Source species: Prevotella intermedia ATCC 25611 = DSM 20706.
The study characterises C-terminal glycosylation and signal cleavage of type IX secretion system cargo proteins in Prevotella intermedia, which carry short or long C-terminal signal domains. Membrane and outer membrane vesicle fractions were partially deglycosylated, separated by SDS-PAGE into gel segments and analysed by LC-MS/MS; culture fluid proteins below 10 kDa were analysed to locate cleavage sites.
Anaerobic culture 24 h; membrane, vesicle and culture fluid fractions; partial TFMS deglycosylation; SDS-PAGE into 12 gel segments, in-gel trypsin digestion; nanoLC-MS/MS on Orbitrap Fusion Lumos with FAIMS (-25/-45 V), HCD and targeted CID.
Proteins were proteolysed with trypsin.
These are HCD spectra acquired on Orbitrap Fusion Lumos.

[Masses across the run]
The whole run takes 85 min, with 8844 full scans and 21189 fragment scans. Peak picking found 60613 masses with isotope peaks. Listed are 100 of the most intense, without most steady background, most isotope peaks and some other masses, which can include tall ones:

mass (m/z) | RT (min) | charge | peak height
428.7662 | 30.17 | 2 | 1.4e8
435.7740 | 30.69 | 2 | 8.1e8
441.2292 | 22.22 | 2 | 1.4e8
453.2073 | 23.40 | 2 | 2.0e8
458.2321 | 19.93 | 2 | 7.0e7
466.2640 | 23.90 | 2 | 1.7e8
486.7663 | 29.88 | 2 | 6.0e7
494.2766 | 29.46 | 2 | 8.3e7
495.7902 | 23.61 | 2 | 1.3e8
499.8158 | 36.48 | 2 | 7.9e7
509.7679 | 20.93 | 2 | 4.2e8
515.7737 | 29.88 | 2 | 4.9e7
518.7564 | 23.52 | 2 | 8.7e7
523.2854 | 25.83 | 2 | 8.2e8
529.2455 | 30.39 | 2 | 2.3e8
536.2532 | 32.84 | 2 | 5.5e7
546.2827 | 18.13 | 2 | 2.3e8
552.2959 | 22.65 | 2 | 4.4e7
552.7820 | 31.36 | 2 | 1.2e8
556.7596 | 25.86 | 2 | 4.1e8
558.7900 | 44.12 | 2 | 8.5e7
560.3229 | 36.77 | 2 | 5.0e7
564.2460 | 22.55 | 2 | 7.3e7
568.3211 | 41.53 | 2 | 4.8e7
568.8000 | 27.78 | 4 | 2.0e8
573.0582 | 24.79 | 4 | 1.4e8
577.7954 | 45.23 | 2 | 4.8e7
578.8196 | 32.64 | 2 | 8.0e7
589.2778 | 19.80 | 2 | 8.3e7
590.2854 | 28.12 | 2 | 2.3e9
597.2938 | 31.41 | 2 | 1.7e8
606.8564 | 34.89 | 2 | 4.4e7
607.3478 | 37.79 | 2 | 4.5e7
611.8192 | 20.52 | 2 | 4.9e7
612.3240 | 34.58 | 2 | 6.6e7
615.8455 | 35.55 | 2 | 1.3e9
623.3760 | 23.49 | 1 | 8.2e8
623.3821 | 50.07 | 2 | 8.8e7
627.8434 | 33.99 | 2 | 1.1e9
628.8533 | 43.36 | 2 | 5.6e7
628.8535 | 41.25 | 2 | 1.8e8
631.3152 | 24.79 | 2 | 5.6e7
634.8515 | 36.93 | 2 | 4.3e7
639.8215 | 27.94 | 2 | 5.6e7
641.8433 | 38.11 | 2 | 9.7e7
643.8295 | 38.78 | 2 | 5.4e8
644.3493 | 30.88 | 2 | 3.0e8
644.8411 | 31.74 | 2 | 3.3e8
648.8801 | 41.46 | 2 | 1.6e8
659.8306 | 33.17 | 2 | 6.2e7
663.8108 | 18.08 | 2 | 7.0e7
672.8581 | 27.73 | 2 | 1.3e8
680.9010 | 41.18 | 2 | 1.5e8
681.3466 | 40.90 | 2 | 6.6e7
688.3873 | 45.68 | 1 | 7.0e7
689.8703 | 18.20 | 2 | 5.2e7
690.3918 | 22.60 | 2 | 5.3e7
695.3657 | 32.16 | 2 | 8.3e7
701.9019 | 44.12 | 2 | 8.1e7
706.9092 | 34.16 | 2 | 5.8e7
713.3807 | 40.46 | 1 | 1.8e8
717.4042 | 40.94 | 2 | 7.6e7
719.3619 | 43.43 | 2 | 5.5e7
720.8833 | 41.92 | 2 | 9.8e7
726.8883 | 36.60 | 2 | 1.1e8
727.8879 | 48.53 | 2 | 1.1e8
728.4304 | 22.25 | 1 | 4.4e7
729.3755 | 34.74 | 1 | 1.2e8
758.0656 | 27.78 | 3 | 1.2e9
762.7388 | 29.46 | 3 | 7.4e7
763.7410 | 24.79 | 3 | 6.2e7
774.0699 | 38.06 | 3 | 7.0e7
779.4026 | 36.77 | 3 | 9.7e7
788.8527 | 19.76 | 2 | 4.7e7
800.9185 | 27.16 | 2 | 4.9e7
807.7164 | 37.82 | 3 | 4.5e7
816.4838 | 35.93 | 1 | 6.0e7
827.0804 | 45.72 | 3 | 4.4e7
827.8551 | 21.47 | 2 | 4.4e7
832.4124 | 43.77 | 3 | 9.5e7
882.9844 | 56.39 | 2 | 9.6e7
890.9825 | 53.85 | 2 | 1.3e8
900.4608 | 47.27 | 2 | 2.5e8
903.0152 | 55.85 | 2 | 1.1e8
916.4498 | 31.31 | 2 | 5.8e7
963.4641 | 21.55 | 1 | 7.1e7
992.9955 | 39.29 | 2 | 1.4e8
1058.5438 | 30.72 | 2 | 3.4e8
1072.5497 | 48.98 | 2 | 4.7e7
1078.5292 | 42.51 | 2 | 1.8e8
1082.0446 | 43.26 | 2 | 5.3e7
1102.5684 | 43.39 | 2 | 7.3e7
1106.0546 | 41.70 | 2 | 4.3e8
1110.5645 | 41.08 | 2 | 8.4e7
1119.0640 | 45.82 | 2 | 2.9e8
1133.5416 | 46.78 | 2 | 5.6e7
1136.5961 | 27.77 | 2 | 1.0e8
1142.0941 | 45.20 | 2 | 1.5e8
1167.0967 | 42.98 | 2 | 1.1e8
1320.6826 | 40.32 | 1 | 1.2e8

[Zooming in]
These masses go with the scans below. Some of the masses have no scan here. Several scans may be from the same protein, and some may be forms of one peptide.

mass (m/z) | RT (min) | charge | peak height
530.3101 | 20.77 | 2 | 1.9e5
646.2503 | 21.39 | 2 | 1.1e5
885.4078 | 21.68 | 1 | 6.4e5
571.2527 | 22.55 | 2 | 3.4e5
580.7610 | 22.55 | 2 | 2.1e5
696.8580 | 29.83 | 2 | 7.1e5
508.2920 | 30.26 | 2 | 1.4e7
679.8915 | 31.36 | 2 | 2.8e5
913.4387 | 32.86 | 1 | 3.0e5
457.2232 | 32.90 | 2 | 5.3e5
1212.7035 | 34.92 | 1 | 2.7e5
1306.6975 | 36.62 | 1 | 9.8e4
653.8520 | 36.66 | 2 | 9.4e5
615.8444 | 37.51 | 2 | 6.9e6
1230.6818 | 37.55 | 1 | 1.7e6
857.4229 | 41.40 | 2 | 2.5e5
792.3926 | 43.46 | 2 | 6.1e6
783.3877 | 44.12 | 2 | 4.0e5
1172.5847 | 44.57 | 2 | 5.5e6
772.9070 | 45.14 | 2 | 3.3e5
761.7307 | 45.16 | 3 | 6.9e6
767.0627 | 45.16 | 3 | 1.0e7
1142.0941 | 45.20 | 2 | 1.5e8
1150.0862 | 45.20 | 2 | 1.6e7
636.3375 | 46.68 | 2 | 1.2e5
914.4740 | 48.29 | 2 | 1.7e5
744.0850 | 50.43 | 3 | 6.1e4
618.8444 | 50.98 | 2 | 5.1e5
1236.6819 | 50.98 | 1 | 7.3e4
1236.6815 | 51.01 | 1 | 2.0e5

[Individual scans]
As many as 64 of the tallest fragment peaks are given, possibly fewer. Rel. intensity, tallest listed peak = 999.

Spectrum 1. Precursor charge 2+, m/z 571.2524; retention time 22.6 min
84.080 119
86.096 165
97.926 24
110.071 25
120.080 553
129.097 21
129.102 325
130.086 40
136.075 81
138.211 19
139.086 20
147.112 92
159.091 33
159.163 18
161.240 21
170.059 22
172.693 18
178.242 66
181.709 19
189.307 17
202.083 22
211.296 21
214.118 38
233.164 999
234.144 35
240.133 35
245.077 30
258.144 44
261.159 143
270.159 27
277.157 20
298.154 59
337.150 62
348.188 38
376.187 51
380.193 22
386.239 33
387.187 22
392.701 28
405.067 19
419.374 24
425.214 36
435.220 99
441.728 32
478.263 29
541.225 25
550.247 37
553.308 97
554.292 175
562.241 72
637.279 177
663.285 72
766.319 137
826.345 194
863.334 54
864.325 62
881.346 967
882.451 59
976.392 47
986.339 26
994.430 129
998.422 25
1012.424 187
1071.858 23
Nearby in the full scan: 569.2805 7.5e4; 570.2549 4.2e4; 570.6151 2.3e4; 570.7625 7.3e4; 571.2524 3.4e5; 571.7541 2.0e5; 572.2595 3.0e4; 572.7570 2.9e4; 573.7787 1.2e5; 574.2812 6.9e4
Fragment annotation: nothing assigned
ID: none found

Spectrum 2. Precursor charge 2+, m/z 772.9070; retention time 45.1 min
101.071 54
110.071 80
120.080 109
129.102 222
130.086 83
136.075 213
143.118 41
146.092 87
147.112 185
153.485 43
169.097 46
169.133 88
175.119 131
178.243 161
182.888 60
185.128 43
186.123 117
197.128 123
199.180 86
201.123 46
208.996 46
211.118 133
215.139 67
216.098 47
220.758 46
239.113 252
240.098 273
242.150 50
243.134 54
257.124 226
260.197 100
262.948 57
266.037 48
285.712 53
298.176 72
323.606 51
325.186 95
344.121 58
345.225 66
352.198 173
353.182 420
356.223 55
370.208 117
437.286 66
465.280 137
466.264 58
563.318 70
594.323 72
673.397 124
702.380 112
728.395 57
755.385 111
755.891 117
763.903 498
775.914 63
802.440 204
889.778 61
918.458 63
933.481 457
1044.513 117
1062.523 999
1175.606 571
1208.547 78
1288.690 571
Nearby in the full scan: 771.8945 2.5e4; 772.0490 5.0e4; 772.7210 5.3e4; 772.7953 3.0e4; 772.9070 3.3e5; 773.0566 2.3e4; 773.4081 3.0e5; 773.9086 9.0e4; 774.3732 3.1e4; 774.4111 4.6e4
Fragment annotation: 175.119 [y1 +R]; 345.225 [y3 +GL]; 933.481 [y8]; 1062.523 [y9 +E]; 1175.606 [y10 +I]; 1288.690 [y11 +L]; 257.124 [b2 +QQ]; 370.208 [b3 +L]; 1044.513 [y9-H2O]; 239.113 [b2-H2O]; 240.098 [b2-NH3]; 352.198 [b3-H2O]; 353.182 [b3-NH3]; 465.280 [b4-H2O]; 466.264 [b4-NH3]; 594.323 [b5-H2O]; 101.071 [a1]; 763.903 [parent-H2O^2]; 185.128 [internal-AL]; 215.139 [internal-IE-CO]; 242.150 [internal-QL]; 243.134 [internal-IE]
ID: QQLIEM(+15.99)E(+14.02)NALGLR
Probability correct: 85%
Alternative assignments: -
Protein: Uncharacterized protein (CLI71_09550, A0A2A6EEA7)

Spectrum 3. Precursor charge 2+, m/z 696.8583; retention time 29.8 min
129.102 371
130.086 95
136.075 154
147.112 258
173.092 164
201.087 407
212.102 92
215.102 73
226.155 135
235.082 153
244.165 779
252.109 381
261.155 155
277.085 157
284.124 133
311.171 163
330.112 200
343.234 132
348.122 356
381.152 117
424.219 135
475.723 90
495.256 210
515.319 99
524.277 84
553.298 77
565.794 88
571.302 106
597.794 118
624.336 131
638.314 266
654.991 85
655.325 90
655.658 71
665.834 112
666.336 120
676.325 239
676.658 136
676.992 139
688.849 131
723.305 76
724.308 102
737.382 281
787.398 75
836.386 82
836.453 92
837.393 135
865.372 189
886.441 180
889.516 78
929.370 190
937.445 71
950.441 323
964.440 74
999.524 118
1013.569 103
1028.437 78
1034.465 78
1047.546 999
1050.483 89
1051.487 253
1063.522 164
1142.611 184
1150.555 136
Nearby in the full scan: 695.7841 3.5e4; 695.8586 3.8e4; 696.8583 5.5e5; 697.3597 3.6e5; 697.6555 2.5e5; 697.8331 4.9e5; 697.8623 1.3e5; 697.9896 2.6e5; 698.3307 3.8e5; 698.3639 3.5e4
Fragment annotation: 147.112 [y1 +K]; 244.165 [y2 +P]; 343.234 [y3 +V]; 571.302 [y10^2]; 252.109 [b2 +NH]; 381.152 [b3 +E]; 723.305 [b6 +NVE]; 836.386 [b7 +L]; 1050.483 [b9 +VD]; 129.102 [y1-H2O]; 130.086 [y1-NH3]; 226.155 [y2-H2O]; 235.082 [b2-NH3]
ID: NHENVELVDVPK
Probability correct: 99%
Alternative assignments: -
Protein: DUF4252 domain-containing protein (CLI71_01870, A0A2A6EHS8)

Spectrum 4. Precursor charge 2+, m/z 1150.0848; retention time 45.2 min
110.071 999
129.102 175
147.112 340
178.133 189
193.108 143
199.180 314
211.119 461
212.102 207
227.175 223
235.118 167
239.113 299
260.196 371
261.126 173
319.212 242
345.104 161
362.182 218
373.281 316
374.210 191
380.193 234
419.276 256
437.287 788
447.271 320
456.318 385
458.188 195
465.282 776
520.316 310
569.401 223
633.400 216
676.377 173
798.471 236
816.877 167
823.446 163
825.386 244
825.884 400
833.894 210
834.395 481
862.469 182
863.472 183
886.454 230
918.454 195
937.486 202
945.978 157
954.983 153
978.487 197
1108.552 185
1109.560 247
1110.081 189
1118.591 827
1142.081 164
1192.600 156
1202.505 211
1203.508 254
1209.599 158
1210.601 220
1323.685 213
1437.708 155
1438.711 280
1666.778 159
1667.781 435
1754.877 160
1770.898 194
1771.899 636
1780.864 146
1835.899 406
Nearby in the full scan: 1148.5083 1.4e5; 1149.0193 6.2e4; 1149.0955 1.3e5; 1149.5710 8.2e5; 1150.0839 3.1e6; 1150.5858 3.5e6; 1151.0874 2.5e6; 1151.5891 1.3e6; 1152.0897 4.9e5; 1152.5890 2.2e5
Fragment annotation: 147.112 [y1 +K]; 260.196 [y2 +I]; 373.281 [y3 +L]; 520.316 [y4 +M(+15.99)]; 633.400 [y5 +I]; 862.469 [y7 +ND]; 227.175 [b2 +II]; 465.282 [b4 +TH]; 676.377 [b6 +PN]; 823.446 [b7 +F]; 937.486 [b8 +N]; 1108.552 [b10 +GN]; 1209.599 [b11 +T]; 1437.708 [b13 +LD]; 1666.778 [b15 +ND]; 833.894 [b15^2]; 129.102 [y1-H2O]; 456.318 [y4-CH4SO]; 569.401 [y5-CH4SO]; 798.471 [y7-CH4SO]; 1770.898 [y16-CH4SO]; 447.271 [b4-H2O]; 825.386 [b15-NH3^2]; 199.180 [a2]; 437.287 [a4]; 345.104 [internal-DND]; 374.210 [internal-IM(+15.99)L]; 458.188 [internal-LDND]; 110.071 [H immonium]; 825.884 [b15-NH3^2 M+1]; 863.472 [y7 M+1]; 1109.560 [b10 M+1]; 1210.601 [b11 M+1]
ID: IITHPNFNGNTLDNDIM(+15.99)LIK
Probability correct: 99%
Alternative assignments: -
Protein: Trypsin (P00761, Sus scrofa), a common contaminant

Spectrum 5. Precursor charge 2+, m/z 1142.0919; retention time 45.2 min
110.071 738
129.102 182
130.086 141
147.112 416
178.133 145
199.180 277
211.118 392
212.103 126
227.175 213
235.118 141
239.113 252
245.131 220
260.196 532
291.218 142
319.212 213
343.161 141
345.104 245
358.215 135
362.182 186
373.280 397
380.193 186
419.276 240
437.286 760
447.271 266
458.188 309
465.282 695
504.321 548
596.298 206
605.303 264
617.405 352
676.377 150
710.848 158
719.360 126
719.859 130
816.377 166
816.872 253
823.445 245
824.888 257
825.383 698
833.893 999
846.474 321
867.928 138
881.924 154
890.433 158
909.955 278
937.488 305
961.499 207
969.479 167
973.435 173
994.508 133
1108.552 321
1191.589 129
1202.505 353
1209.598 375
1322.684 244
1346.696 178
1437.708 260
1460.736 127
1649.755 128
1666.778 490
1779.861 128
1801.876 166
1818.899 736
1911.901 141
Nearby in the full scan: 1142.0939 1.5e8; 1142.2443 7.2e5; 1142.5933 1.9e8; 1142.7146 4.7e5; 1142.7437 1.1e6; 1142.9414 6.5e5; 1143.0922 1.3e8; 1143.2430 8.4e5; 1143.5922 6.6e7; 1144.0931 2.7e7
Relative to scan 4, the neutral mass is about 15.99 Da lighter. The peaks in common include that scan's b10, b11, b13, b15, b15^2, y1, y2 and y3. Moved by the same mass: that scan's y4 to 504.321, y5 to 617.405, y7 to 846.474.
Fragment annotation: 147.112 [y1 +K]; 260.196 [y2 +I]; 373.280 [y3 +L]; 504.321 [y4 +M]; 617.405 [y5 +I]; 846.474 [y7 +ND]; 961.499 [y8 +D]; 1346.696 [y12]; 1460.736 [y13 +N]; 1818.899 [y16 +PNF]; 909.955 [y16^2]; 227.175 [b2 +II]; 465.282 [b4 +TH]; 676.377 [b6 +PN]; 823.445 [b7 +F]; 937.488 [b8 +N]; 994.508 [b9 +G]; 1108.552 [b10 +N]; 1209.598 [b11 +T]; 605.303 [b11^2]; 1322.684 [b12 +L]; 1437.708 [b13 +D]; 719.360 [b13^2]; 1666.778 [b15 +ND]; 833.893 [b15^2]; 1779.861 [b16 +I]; 890.433 [b16^2]; 129.102 [y1-H2O]; 130.086 [y1-NH3]; 1801.876 [y16-NH3]; 969.479 [y17-H2O^2]; 447.271 [b4-H2O]; 1191.589 [b11-H2O]; 596.298 [b11-H2O^2]; 710.848 [b13-NH3^2]; 1649.755 [b15-NH3]; 824.888 [b15-H2O^2]; 825.383 [b15-NH3^2]; 881.924 [b16-NH3^2]; 199.180 [a2]; 437.286 [a4]; 211.118 [internal-TH-CO]; 212.103 [internal-PN]; 235.118 [internal-HP]; 239.113 [internal-TH]; 245.131 [internal-IM]; 343.161 [internal-LDN]; 345.104 [internal-DND]; 358.215 [internal-IML]; 458.188 [internal-LDND]; 110.071 [H immonium]; 719.859 [b13^2 M+1]
ID: IITHPNFNGNTLDNDIMLIK
Probability correct: 99%
Alternative assignments: -
Protein: Trypsin (P00761, Sus scrofa), a common contaminant

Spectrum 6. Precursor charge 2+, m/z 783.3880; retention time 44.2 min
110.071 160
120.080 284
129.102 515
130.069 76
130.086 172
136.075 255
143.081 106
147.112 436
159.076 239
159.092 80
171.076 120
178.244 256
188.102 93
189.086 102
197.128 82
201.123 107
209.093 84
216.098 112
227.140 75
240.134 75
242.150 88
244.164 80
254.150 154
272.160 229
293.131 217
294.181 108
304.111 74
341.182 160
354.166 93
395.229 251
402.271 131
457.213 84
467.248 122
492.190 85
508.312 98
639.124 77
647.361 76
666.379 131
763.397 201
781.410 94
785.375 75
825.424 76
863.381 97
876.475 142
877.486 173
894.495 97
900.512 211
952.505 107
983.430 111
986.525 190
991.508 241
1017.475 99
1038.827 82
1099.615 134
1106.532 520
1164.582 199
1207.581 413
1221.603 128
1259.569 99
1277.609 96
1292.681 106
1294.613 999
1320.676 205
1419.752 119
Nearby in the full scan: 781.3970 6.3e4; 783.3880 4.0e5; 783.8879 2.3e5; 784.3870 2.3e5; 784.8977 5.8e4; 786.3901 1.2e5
Fragment annotation: 147.112 [y1 +K]; 294.181 [y2 +F]; 395.229 [y3 +T]; 508.312 [y4 +L]; 666.379 [y6 +GT]; 763.397 [y7 +D(-18.01)]; 876.475 [y8 +I]; 991.508 [y9 +D]; 1106.532 [y10 +D]; 1207.581 [y11 +T]; 1294.613 [y12 +S]; 159.076 [b2 +TG]; 272.160 [b3 +I]; 129.102 [y1-H2O]; 130.086 [y1-NH3]; 254.150 [b3-H2O]; 341.182 [b4-H2O]; 244.164 [a3]; 171.076 [internal-ST-H2O]; 189.086 [internal-ST]; 201.123 [internal-IS]; 304.111 [internal-STD]; 120.080 [F immonium]
ID: TGISTDDID(-18.01)GTLTFK
Probability correct: 50%
Alternative assignments: TGISTDD(-18.01)IDGTLTFK (confidence 40%)
The doubt is over which residue is modified.
Protein: Outer membrane protein beta-barrel domain-containing protein (CTM62_11425, A0A2D3L9X3)

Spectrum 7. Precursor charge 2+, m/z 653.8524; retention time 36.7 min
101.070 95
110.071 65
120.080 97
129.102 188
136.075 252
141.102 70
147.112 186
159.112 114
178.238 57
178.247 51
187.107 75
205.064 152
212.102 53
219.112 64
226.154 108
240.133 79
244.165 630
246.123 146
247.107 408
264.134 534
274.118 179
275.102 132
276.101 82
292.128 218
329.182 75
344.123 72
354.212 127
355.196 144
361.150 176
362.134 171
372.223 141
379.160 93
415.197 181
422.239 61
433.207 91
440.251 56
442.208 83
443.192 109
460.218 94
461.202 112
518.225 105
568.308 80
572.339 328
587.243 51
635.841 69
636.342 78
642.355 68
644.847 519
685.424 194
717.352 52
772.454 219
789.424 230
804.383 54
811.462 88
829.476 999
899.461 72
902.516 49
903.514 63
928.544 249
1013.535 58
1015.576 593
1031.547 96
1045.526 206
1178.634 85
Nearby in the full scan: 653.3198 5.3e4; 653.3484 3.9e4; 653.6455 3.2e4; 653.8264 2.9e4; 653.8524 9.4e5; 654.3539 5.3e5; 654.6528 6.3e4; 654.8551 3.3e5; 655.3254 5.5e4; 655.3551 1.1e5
Fragment annotation: 147.112 [y1 +K]; 244.165 [y2 +P]; 372.223 [y3 +Q]; 572.339 [y5 +SL]; 685.424 [y6 +I]; 772.454 [y7 +S]; 829.476 [y8 +G]; 928.544 [y9 +V]; 1015.576 [y10 +S]; 1178.634 [y11 +Y]; 292.128 [b2 +QY]; 379.160 [b3 +S]; 129.102 [y1-H2O]; 226.154 [y2-H2O]; 354.212 [y3-H2O]; 355.196 [y3-NH3]; 811.462 [y8-H2O]; 274.118 [b2-H2O]; 275.102 [b2-NH3]; 361.150 [b3-H2O]; 362.134 [b3-NH3]; 460.218 [b4-H2O]; 461.202 [b4-NH3]; 518.225 [b5-NH3]; 717.352 [b7-H2O]; 804.383 [b8-H2O]; 1045.526 [b10-H2O]; 101.070 [a1]; 264.134 [a2]; 644.847 [parent-H2O^2]; 159.112 [internal-SV-CO]; 187.107 [internal-SV]; 329.182 [internal-SLQ]; 136.075 [Y immonium]
ID: QYSVGSISLQPK
Probability correct: 99%
Alternative assignments: -
Protein: Outer membrane protein beta-barrel domain-containing protein (CTM62_11425, A0A2D3L9X3)

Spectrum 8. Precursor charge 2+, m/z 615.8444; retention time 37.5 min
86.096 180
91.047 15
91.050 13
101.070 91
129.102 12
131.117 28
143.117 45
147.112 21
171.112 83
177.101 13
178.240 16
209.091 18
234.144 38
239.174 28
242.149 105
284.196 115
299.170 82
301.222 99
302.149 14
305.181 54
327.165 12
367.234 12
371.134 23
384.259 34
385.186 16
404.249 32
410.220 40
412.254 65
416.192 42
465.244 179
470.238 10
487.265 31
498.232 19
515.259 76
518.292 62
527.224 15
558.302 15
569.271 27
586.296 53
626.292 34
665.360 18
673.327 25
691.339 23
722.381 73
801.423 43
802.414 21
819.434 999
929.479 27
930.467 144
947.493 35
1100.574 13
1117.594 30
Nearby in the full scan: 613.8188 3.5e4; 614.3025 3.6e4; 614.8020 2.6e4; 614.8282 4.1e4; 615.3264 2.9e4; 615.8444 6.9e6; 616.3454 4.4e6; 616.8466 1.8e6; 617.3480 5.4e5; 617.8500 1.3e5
Fragment annotation: 147.112 [y1 +K]; 234.144 [y2 +S]; 305.181 [y3 +A]; 404.249 [y4 +V]; 518.292 [y5 +N]; 665.360 [y6 +F]; 722.381 [y7 +G]; 819.434 [y8 +P]; 410.220 [y8^2]; 947.493 [y9 +Q]; 1117.594 [y11 +GI]; 171.112 [b2 +LG]; 284.196 [b3 +I]; 412.254 [b4 +Q]; 129.102 [y1-H2O]; 801.423 [y8-H2O]; 802.414 [y8-NH3]; 929.479 [y9-H2O]; 930.467 [y9-NH3]; 465.244 [y9-H2O^2]; 1100.574 [y11-NH3]; 143.117 [a2]; 384.259 [a4]; 242.149 [internal-IQ]; 299.170 [internal-GIQ]; 302.149 [internal-PGF]; 416.192 [internal-PGFN]; 515.259 [internal-PGFNV]; 586.296 [internal-PGFNVA]; 86.096 [L/I immonium]; 101.070 [Q immonium]
ID: LGIQPGFNVASK
Probability correct: 99%
Alternative assignments: -
Protein: Outer membrane protein beta-barrel domain-containing protein (CTM62_11425, A0A2D3L9X3)

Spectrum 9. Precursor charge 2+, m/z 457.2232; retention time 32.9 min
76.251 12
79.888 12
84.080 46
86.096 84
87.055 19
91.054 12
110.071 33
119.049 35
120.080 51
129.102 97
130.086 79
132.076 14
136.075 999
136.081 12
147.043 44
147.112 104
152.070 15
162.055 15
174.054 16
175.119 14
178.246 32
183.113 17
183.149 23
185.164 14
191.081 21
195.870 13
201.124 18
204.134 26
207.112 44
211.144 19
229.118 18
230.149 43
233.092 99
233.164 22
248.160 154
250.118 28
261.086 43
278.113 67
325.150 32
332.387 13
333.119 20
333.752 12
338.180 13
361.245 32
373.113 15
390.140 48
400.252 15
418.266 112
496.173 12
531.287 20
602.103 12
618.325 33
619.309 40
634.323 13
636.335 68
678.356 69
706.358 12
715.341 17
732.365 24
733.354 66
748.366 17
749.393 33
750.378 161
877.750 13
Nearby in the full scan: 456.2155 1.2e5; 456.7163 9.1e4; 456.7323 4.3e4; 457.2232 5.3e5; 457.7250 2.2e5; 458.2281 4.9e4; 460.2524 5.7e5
Fragment annotation: 147.112 [y1 +K]; 248.160 [y2 +T]; 361.245 [y3 +L]; 418.266 [y4 +G]; 636.335 [y5 +W(+31.99)]; 750.378 [y6 +N]; 278.113 [b2 +YN]; 129.102 [y1-H2O]; 130.086 [y1-NH3]; 230.149 [y2-H2O]; 400.252 [y4-H2O]; 201.124 [y4-NH3^2]; 618.325 [y5-H2O]; 619.309 [y5-NH3]; 732.365 [y6-H2O]; 733.354 [y6-NH3]; 261.086 [b2-NH3]; 250.118 [a2]; 333.119 [internal-NW(+31.99)]; 390.140 [internal-NW(+31.99)G]; 84.080 [K-NH3 immonium]; 86.096 [L/I immonium]; 87.055 [N immonium]; 136.075 [Y immonium]
ID: YNW(+31.99)GLTK
Probability correct: 90%
Alternative assignments: -
Protein: Outer membrane protein beta-barrel domain-containing protein (CTM62_11425, A0A2D3L9X3)

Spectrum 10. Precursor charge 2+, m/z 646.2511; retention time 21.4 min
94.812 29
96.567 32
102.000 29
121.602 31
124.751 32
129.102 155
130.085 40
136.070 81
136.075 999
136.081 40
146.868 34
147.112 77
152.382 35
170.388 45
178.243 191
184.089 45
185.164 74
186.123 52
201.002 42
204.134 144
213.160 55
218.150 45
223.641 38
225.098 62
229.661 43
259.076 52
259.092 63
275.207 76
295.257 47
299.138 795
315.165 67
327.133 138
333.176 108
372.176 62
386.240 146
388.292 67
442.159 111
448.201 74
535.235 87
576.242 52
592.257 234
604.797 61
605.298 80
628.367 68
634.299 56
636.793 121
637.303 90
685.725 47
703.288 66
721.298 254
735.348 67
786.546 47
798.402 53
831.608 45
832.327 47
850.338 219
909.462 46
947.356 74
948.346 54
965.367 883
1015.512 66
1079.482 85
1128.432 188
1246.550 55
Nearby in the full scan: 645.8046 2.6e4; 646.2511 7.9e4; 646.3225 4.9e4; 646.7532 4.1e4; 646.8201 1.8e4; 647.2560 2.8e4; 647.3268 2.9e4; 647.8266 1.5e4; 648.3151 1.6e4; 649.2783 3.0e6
Fragment annotation: 147.112 [y1 +K]; 204.134 [y2 +G]; 333.176 [y3 +E]; 448.201 [y4 +D]; 535.235 [y5 +S]; 592.257 [y6 +G]; 721.298 [y7 +E]; 850.338 [y8 +E]; 965.367 [y9 +D]; 1128.432 [y10 +Y]; 327.133 [b2 +YY]; 442.159 [b3 +D]; 129.102 [y1-H2O]; 130.085 [y1-NH3]; 186.123 [y2-H2O]; 315.165 [y3-H2O]; 703.288 [y7-H2O]; 832.327 [y8-H2O]; 947.356 [y9-H2O]; 948.346 [y9-NH3]; 299.138 [a2]; 259.092 [internal-EE]; 136.075 [Y immonium]
ID: YYDEEGSDEGK
Probability correct: 99%
Alternative assignments: -
Protein: Uncharacterized protein (CLI71_09550, A0A2A6EEA7)

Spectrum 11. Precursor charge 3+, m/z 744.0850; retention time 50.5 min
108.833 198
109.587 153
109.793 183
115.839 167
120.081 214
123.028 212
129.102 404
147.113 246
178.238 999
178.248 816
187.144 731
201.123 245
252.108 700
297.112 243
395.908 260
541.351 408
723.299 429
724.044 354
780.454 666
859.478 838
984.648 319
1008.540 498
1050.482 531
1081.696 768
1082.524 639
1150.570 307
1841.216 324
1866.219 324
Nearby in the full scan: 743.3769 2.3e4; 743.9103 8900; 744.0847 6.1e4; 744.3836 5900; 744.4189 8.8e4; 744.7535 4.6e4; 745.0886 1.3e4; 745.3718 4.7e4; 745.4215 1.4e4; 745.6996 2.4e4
Relative to scan 3, this peptide measures about 837.53 Da heavier. Shared peaks include that scan's b2, b6, b9 and y1. Moved by the same mass: that scan's y2 to 1081.696 (y10 here).
Fragment annotation: 147.113 [y1 +K]; 984.648 [y9]; 1081.696 [y10 +P]; 541.351 [y10^2]; 252.108 [b2 +NH]; 723.299 [b6]; 1050.482 [b9 +LVD]; 129.102 [y1-H2O]
ID: NHENVELVDVPKELLALGLK
Probability correct: 90%
Alternative assignments: -
Protein: DUF4252 domain-containing protein (CLI71_01870, A0A2A6EHS8)

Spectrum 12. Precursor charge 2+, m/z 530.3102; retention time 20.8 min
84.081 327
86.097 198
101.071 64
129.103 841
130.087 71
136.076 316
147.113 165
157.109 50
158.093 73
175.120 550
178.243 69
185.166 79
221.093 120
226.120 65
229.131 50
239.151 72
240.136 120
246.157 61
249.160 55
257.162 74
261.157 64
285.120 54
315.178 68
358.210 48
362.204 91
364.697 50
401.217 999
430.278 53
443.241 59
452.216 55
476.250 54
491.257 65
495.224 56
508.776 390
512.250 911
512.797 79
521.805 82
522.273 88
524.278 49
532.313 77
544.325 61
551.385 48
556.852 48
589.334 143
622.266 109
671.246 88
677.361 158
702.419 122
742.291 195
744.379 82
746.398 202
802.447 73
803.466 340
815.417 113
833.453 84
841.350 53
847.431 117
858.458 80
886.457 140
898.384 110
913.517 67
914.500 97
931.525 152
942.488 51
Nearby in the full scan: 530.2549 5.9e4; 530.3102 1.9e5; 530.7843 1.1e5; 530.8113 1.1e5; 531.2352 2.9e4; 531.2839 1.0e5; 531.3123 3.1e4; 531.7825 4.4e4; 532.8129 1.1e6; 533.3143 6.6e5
Fragment annotation: 147.113 [y1 +K]; 261.157 [y2 +N]; 362.204 [y3 +T]; 532.313 [y5 +GI]; 589.334 [y6 +G]; 702.419 [y7 +I]; 803.466 [y8 +T]; 931.525 [y9 +Q]; 257.162 [b2 +KQ]; 358.210 [b3 +T]; 913.517 [b9]; 129.103 [y1-H2O]; 130.087 [y1-NH3]; 914.500 [y9-NH3]; 239.151 [b2-H2O]; 240.136 [b2-NH3]; 521.805 [parent-NH3^2]; 84.081 [K-NH3 immonium]; 86.097 [L/I immonium]; 101.071 [Q immonium]
ID: KQTIGGITNK
Probability correct: 99%
Alternative assignments: -
Protein: Outer membrane protein beta-barrel domain-containing protein (CTM62_11425, A0A2D3L9X3)

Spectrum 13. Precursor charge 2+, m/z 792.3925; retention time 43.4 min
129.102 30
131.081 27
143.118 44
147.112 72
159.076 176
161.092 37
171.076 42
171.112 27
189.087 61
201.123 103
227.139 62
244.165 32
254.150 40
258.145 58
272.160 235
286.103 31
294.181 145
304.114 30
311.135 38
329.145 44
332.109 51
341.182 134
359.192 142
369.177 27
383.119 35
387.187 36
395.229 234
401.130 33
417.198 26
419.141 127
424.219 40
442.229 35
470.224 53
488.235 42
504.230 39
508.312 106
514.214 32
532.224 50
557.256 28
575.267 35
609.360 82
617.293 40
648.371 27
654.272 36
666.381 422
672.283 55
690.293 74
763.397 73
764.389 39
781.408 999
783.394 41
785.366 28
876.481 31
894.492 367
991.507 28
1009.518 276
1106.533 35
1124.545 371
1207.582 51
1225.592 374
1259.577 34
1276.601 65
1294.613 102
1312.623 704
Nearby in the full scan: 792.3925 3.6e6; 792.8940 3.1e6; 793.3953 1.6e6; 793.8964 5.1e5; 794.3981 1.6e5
Fragment annotation: 147.112 [y1 +K]; 294.181 [y2 +F]; 395.229 [y3 +T]; 508.312 [y4 +L]; 609.360 [y5 +T]; 666.381 [y6 +G]; 781.408 [y7 +D]; 894.492 [y8 +I]; 1009.518 [y9 +D]; 1124.545 [y10 +D]; 1225.592 [y11 +T]; 1312.623 [y12 +S]; 159.076 [b2 +TG]; 272.160 [b3 +I]; 359.192 [b4 +S]; 575.267 [b6 +TD]; 690.293 [b7 +D]; 129.102 [y1-H2O]; 648.371 [y6-H2O]; 763.397 [y7-H2O]; 876.481 [y8-H2O]; 991.507 [y9-H2O]; 1106.533 [y10-H2O]; 1207.582 [y11-H2O]; 1294.613 [y12-H2O]; 254.150 [b3-H2O]; 341.182 [b4-H2O]; 442.229 [b5-H2O]; 557.256 [b6-H2O]; 672.283 [b7-H2O]; 785.366 [b8-H2O]; 131.081 [a2]; 244.165 [a3]; 783.394 [parent-H2O^2]; 143.118 [internal-GI-CO]; 161.092 [internal-ST-CO]; 171.076 [internal-ST-H2O]; 171.112 [internal-GI]; 189.087 [internal-ST]; 201.123 [internal-IS]; 258.145 [internal-GIS]; 286.103 [internal-STD-H2O]; 304.114 [internal-STD]; 332.109 [internal-TDD]; 387.187 [internal-IDGT]; 417.198 [internal-ISTD]; 419.141 [internal-STDD]
ID: TGISTDDIDGTLTFK
Probability correct: 99%
Alternative assignments: -
Protein: Outer membrane protein beta-barrel domain-containing protein (CTM62_11425, A0A2D3L9X3)

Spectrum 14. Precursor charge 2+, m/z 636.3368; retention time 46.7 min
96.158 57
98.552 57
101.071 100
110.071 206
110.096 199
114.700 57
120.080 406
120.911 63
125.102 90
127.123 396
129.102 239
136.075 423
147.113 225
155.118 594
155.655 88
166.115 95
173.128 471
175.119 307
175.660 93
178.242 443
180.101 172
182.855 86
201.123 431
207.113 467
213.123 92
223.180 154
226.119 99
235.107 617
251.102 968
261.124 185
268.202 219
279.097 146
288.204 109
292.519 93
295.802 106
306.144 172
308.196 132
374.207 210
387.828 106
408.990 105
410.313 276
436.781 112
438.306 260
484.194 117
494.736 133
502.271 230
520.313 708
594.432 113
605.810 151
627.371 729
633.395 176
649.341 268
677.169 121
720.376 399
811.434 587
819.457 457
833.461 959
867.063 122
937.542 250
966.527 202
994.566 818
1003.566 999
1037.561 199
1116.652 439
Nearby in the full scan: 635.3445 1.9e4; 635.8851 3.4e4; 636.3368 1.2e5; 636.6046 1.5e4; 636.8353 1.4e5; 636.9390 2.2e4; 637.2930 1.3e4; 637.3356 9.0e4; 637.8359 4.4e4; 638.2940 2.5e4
Fragment annotation: 147.113 [y1 +K]; 520.313 [y4 +PYL]; 633.395 [y5 +L]; 819.457 [y7 +GE]; 966.527 [y8 +F]; 1037.561 [y9 +A]; 235.107 [b2 +AY]; 306.144 [b3 +A]; 129.102 [y1-H2O]; 207.113 [a2]; 374.207 [internal-LPY]; 120.080 [F immonium]; 136.075 [Y immonium]
ID: AYAFGELPYLK
Probability correct: 99%
Alternative assignments: -
Protein: Uncharacterized protein (CLI71_09550, A0A2A6EEA7)

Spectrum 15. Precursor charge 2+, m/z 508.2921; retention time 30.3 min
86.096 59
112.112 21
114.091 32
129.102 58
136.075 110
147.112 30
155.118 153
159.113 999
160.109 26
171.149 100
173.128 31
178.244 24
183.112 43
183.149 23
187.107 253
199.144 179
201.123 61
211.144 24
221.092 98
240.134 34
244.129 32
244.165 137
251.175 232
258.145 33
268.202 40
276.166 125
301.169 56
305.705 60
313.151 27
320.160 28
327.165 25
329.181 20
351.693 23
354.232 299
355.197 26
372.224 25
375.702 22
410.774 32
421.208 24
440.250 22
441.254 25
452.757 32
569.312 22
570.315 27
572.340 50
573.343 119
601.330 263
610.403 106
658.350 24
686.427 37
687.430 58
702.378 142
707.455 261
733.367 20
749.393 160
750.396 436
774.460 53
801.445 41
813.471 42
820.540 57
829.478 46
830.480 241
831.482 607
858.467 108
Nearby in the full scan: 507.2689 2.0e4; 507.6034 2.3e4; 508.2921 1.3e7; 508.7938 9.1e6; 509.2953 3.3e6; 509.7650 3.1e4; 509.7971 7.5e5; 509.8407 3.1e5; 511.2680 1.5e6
Compared with scan 7, this peptide measures about 291.12 Da lighter. Shared peaks include scan 7's y1, y2, y3, y5 and y8.
Fragment annotation: 147.112 [y1 +K]; 244.165 [y2 +P]; 372.224 [y3 +Q]; 572.340 [y5 +SL]; 829.478 [y8 +GSI]; 187.107 [b2 +SV]; 244.129 [b3 +G]; 129.102 [y1-H2O]; 355.197 [y3-NH3]; 313.151 [b4-H2O]; 159.113 [a2]; 240.134 [internal-GSI-H2O]; 258.145 [internal-GSI]; 329.181 [internal-SLQ]; 86.096 [L/I immonium]
ID: SVGSISLQPK
Probability correct: 80%
Alternative assignments: -
Protein: Outer membrane protein beta-barrel domain-containing protein (CTM62_11425, A0A2D3L9X3), if the peptide is right

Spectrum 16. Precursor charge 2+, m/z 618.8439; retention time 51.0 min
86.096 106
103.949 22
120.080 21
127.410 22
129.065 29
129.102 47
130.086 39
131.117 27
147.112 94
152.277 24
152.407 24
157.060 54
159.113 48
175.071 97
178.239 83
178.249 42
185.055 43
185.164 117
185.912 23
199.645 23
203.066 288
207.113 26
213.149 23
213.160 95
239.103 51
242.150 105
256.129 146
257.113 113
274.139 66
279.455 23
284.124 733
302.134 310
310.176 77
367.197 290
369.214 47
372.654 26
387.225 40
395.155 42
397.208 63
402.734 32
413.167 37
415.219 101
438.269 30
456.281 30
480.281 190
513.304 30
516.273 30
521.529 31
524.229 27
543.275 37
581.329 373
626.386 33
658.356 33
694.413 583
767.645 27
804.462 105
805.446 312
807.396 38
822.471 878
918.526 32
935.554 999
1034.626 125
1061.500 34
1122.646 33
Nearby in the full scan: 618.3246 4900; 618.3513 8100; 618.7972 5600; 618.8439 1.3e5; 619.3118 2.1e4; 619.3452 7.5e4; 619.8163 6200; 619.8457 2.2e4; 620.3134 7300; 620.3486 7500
Fragment annotation: 147.112 [y1 +K]; 310.176 [y2 +Y]; 367.197 [y3 +G]; 480.281 [y4 +L]; 581.329 [y5 +T]; 694.413 [y6 +I]; 822.471 [y7 +Q]; 935.554 [y8 +L]; 1034.626 [y9 +V]; 203.066 [b2 +N(+0.98)S]; 302.134 [b3 +V]; 415.219 [b4 +L]; 543.275 [b5 +Q]; 129.102 [y1-H2O]; 130.086 [y1-NH3]; 804.462 [y7-H2O]; 805.446 [y7-NH3]; 402.734 [y7-H2O^2]; 918.526 [y8-NH3]; 185.055 [b2-H2O]; 284.124 [b3-H2O]; 397.208 [b4-H2O]; 175.071 [a2]; 274.139 [a3]; 387.225 [a4]; 185.164 [internal-VL-CO]; 213.160 [internal-VL]; 242.150 [internal-LQ]; 456.281 [internal-LQIT]; 86.096 [L/I immonium]
ID: N(+0.98)SVLQITLGYK
Probability correct: 98%
Alternative assignments: -
Protein: Outer membrane protein beta-barrel domain-containing protein (CTM62_11425, A0A2D3L9X3)

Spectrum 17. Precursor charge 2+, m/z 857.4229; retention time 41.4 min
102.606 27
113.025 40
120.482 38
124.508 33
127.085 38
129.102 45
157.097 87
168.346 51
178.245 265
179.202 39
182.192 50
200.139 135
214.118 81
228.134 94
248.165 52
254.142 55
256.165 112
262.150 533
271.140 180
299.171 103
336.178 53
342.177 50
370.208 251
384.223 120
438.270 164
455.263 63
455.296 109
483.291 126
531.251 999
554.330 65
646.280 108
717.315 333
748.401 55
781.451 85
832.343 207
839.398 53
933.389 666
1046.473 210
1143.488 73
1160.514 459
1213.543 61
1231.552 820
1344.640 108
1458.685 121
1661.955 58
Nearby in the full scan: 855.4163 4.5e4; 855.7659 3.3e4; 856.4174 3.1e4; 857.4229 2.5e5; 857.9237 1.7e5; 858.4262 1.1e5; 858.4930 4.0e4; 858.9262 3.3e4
Fragment annotation: 262.150 [y2 +SR]; 531.251 [y5 +GPD]; 646.280 [y6 +D]; 717.315 [y7 +A]; 832.343 [y8 +D]; 933.389 [y9 +T]; 1046.473 [y10 +I]; 1160.514 [y11 +N]; 1231.552 [y12 +A]; 1344.640 [y13 +I]; 1458.685 [y14 +N]; 157.097 [b2 +VG]; 256.165 [b3 +V]; 370.208 [b4 +N]; 483.291 [b5 +I]; 554.330 [b6 +A]; 781.451 [b8 +NI]; 1143.488 [y11-NH3]; 1213.543 [y12-H2O]; 129.102 [a2]; 455.296 [a5]; 200.139 [internal-NI-CO]; 214.118 [internal-VN]; 228.134 [internal-NI]; 271.140 [internal-GVN]; 299.171 [internal-NIA]; 384.223 [internal-GVNI]
ID: VGVNIANITDADGPDSR
Probability correct: 99%
Alternative assignments: -
Protein: Outer membrane protein beta-barrel domain-containing protein (CTM62_11425, A0A2D3L9X3)

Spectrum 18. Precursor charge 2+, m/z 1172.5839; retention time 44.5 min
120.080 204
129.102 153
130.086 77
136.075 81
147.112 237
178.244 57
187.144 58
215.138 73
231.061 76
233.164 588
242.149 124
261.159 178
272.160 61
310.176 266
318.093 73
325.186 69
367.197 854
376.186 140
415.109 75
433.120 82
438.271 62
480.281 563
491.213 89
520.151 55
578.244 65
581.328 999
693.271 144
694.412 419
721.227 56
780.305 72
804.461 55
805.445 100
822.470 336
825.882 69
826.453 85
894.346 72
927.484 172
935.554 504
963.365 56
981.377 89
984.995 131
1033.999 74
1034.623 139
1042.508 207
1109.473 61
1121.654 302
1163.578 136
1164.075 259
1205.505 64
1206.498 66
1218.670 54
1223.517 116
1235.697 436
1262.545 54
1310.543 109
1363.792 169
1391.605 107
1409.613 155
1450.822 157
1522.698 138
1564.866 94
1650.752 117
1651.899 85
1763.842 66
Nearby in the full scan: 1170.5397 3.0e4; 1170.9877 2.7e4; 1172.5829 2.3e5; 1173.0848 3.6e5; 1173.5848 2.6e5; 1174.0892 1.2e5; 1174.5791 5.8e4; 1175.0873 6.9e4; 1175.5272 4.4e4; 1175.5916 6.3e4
Relative to scan 16, the neutral mass is about 1107.48 Da heavier. The peaks in common include that scan's y2, y3, y4, y5, y6, y7, y8 and y9. Moved by the same mass: scan 16's b2 to 1310.543 (b12 here), b3 to 1409.613 (b13 here), b4 to 1522.698 (b14 here), b5 to 1650.752 (b15 here).
Fragment annotation: 147.112 [y1 +K]; 310.176 [y2 +Y]; 367.197 [y3 +G]; 480.281 [y4 +L]; 581.328 [y5 +T]; 694.412 [y6 +I]; 822.470 [y7 +Q]; 935.554 [y8 +L]; 1034.623 [y9 +V]; 1121.654 [y10 +S]; 1235.697 [y11 +N]; 1363.792 [y12 +K]; 1450.822 [y13 +S]; 1564.866 [y14 +N]; 1651.899 [y15 +S]; 826.453 [y15^2]; 927.484 [y17^2 +SD]; 984.995 [y18^2 +D]; 1042.508 [y19^2 +D]; 261.159 [b2 +FI]; 376.186 [b3 +D]; 491.213 [b4 +D]; 578.244 [b5 +S]; 693.271 [b6 +D]; 780.305 [b7 +S]; 894.346 [b8 +N]; 981.377 [b9 +S]; 1109.473 [b10 +K]; 1223.517 [b11 +N]; 1310.543 [b12 +S]; 1409.613 [b13 +V]; 1522.698 [b14 +L]; 1650.752 [b15 +Q]; 825.882 [b15^2]; 1763.842 [b16 +I]; 129.102 [y1-H2O]; 130.086 [y1-NH3]; 804.461 [y7-H2O]; 805.445 [y7-NH3]; 1218.670 [y11-NH3]; 1033.999 [y19-NH3^2]; 963.365 [b9-H2O]; 1205.505 [b11-H2O]; 1206.498 [b11-NH3]; 1391.605 [b13-H2O]; 233.164 [a2]; 1163.578 [parent-H2O^2]; 1164.075 [parent-NH3^2]; 187.144 [internal-IT-CO]; 215.138 [internal-IT]; 231.061 [internal-DD]; 242.149 [internal-LQ]; 272.160 [internal-TLG]; 318.093 [internal-DDS]; 433.120 [internal-DDSD]; 120.080 [F immonium]; 136.075 [Y immonium]
ID: FIDDSDSNSKNSVLQITLGYK
Probability correct: 99%
Alternative assignments: -
Protein: Outer membrane protein beta-barrel domain-containing protein (CTM62_11425, A0A2D3L9X3)

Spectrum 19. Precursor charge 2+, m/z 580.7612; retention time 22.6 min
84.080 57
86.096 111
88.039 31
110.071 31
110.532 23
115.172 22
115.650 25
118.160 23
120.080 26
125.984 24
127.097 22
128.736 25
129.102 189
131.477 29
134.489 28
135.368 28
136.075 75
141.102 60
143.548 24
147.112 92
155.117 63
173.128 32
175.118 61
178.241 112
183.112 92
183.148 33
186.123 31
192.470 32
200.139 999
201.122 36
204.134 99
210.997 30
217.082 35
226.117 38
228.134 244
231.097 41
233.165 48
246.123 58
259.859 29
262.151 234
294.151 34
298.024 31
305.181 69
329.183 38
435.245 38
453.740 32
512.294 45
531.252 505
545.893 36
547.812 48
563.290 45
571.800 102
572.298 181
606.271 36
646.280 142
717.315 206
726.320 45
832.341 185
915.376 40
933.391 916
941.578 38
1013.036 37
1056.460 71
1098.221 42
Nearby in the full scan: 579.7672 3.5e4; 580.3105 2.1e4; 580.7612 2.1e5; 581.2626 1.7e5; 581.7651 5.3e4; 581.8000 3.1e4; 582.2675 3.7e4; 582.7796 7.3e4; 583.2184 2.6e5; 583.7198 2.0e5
Compared with scan 17, the neutral mass is about 553.32 Da lighter. Recurring here: scan 17's y2, y5, y6, y7, y8 and y9. Shifted by that mass: scan 17's b8 to 228.134 (b2 here).
Fragment annotation: 175.118 [y1 +R]; 262.151 [y2 +S]; 531.252 [y5 +GPD]; 646.280 [y6 +D]; 717.315 [y7 +A]; 832.341 [y8 +D]; 933.391 [y9 +T]; 228.134 [b2 +NI]; 329.183 [b3 +T]; 915.376 [y9-H2O]; 200.139 [a2]; 217.082 [internal-TD]; 86.096 [L/I immonium]; 88.039 [D immonium]
ID: NITDADGPDSR
Probability correct: 99%
Alternative assignments: -
Protein: Outer membrane protein beta-barrel domain-containing protein (CTM62_11425, A0A2D3L9X3)

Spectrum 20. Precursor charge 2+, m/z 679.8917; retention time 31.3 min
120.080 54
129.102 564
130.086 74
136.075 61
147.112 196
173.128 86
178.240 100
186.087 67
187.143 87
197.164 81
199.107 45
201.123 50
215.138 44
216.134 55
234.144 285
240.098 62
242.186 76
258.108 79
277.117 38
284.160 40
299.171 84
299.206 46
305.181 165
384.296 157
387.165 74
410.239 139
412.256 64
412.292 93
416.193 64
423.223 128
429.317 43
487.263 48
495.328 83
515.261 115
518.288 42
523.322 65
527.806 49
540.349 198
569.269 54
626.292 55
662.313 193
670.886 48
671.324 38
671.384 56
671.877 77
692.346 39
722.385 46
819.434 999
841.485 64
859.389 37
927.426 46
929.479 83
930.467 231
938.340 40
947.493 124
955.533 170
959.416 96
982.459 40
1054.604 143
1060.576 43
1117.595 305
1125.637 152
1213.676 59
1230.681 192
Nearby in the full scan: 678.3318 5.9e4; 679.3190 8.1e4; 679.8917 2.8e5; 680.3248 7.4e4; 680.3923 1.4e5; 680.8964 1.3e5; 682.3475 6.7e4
Relative to scan 8, this peptide measures about 128.09 Da heavier. Shared peaks include scan 8's y1, y2, y3, y5, y7, y8, y9 and y11. Shifted by that mass: scan 8's b2 to 299.206 (b3 here), b3 to 412.292 (b4 here), b4 to 540.349 (b5 here).
Fragment annotation: 147.112 [y1 +K]; 234.144 [y2 +S]; 305.181 [y3 +A]; 518.288 [y5 +NV]; 722.385 [y7 +GF]; 819.434 [y8 +P]; 947.493 [y9 +Q]; 1060.576 [y10 +I]; 1117.595 [y11 +G]; 1230.681 [y12 +L]; 242.186 [b2 +KL]; 299.206 [b3 +G]; 412.292 [b4 +I]; 540.349 [b5 +Q]; 841.485 [b8 +PGF]; 955.533 [b9 +N]; 1054.604 [b10 +V]; 527.806 [b10^2]; 1125.637 [b11 +A]; 129.102 [y1-H2O]; 130.086 [y1-NH3]; 216.134 [y2-H2O]; 929.479 [y9-H2O]; 930.467 [y9-NH3]; 523.322 [b5-NH3]; 384.296 [a4]; 670.886 [parent-H2O^2]; 671.384 [parent-NH3^2]; 299.171 [internal-GIQ]; 412.256 [internal-LGIQ]; 416.193 [internal-PGFN]; 515.261 [internal-PGFNV]; 120.080 [F immonium]
ID: KLGIQPGFNVASK
Probability correct: 99%
Alternative assignments: -
Protein: Outer membrane protein beta-barrel domain-containing protein (CTM62_11425, A0A2D3L9X3)

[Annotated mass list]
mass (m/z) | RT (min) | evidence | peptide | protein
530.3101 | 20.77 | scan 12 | KQTIGGITNK | Outer membrane protein beta-barrel domain-containing protein (A0A2D3L9X3)
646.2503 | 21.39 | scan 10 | YYDEEGSDEGK | Uncharacterized protein (A0A2A6EEA7)
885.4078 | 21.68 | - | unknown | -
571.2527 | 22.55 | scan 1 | unknown | -
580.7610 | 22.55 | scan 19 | NITDADGPDSR | Outer membrane protein beta-barrel domain-containing protein (A0A2D3L9X3)
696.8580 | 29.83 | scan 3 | NHENVELVDVPK | DUF4252 domain-containing protein (A0A2A6EHS8)
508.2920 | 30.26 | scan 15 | SVGSISLQPK (uncertain) | Outer membrane protein beta-barrel domain-containing protein (A0A2D3L9X3), if the peptide is right
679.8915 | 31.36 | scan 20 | KLGIQPGFNVASK | Outer membrane protein beta-barrel domain-containing protein (A0A2D3L9X3)
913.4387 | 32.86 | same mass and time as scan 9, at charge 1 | YNW(+31.99)GLTK | Outer membrane protein beta-barrel domain-containing protein (A0A2D3L9X3)
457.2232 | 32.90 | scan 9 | YNW(+31.99)GLTK | Outer membrane protein beta-barrel domain-containing protein (A0A2D3L9X3)
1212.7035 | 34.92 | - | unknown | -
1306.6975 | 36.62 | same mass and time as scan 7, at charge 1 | QYSVGSISLQPK | Outer membrane protein beta-barrel domain-containing protein (A0A2D3L9X3)
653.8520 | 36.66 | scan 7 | QYSVGSISLQPK | Outer membrane protein beta-barrel domain-containing protein (A0A2D3L9X3)
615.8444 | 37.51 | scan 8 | LGIQPGFNVASK | Outer membrane protein beta-barrel domain-containing protein (A0A2D3L9X3)
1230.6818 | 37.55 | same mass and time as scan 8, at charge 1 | LGIQPGFNVASK | Outer membrane protein beta-barrel domain-containing protein (A0A2D3L9X3)
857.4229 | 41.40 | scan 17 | VGVNIANITDADGPDSR | Outer membrane protein beta-barrel domain-containing protein (A0A2D3L9X3)
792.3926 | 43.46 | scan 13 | TGISTDDIDGTLTFK | Outer membrane protein beta-barrel domain-containing protein (A0A2D3L9X3)
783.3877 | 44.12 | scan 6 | TGISTDDID(-18.01)GTLTFK (site uncertain) | Outer membrane protein beta-barrel domain-containing protein (A0A2D3L9X3)
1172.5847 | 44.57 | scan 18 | FIDDSDSNSKNSVLQITLGYK | Outer membrane protein beta-barrel domain-containing protein (A0A2D3L9X3)
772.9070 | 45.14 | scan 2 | QQLIEM(+15.99)E(+14.02)NALGLR | Uncharacterized protein (A0A2A6EEA7)
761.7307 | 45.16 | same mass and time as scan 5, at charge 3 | IITHPNFNGNTLDNDIMLIK | Trypsin (P00761) of Sus scrofa, a contaminant
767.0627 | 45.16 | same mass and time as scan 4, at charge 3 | IITHPNFNGNTLDNDIM(+15.99)LIK | Trypsin (P00761) of Sus scrofa, a contaminant
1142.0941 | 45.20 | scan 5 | IITHPNFNGNTLDNDIMLIK | Trypsin (P00761) of Sus scrofa, a contaminant
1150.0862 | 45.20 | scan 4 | IITHPNFNGNTLDNDIM(+15.99)LIK | Trypsin (P00761) of Sus scrofa, a contaminant
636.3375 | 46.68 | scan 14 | AYAFGELPYLK | Uncharacterized protein (A0A2A6EEA7)
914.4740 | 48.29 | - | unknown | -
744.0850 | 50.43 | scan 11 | NHENVELVDVPKELLALGLK | DUF4252 domain-containing protein (A0A2A6EHS8)
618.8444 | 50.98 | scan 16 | N(+0.98)SVLQITLGYK | Outer membrane protein beta-barrel domain-containing protein (A0A2D3L9X3)
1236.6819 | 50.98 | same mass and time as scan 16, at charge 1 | N(+0.98)SVLQITLGYK | Outer membrane protein beta-barrel domain-containing protein (A0A2D3L9X3)
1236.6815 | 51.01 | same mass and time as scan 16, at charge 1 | N(+0.98)SVLQITLGYK | Outer membrane protein beta-barrel domain-containing protein (A0A2D3L9X3)

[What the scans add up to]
- Scans 2, 10 and 14: 3 peptides of Uncharacterized protein (CLI71_09550, A0A2A6EEA7). These scans cover residues 42-52 and 215-238 of its 338 residues.
- Scans 3 and 11: 2 peptides of DUF4252 domain-containing protein (CLI71_01870, A0A2A6EHS8). These scans cover residues 31-50 of its 156 residues.
- Scans 6, 7, 8, 9, 12, 13, 16, 17, 18, 19 and 20: 10 peptides of Outer membrane protein beta-barrel domain-containing protein (CTM62_11425, A0A2D3L9X3). These scans cover residues 20-48, 80-94, 115-127, 131-140 and 172-199 of its 202 residues. Scan 15 may belong here too.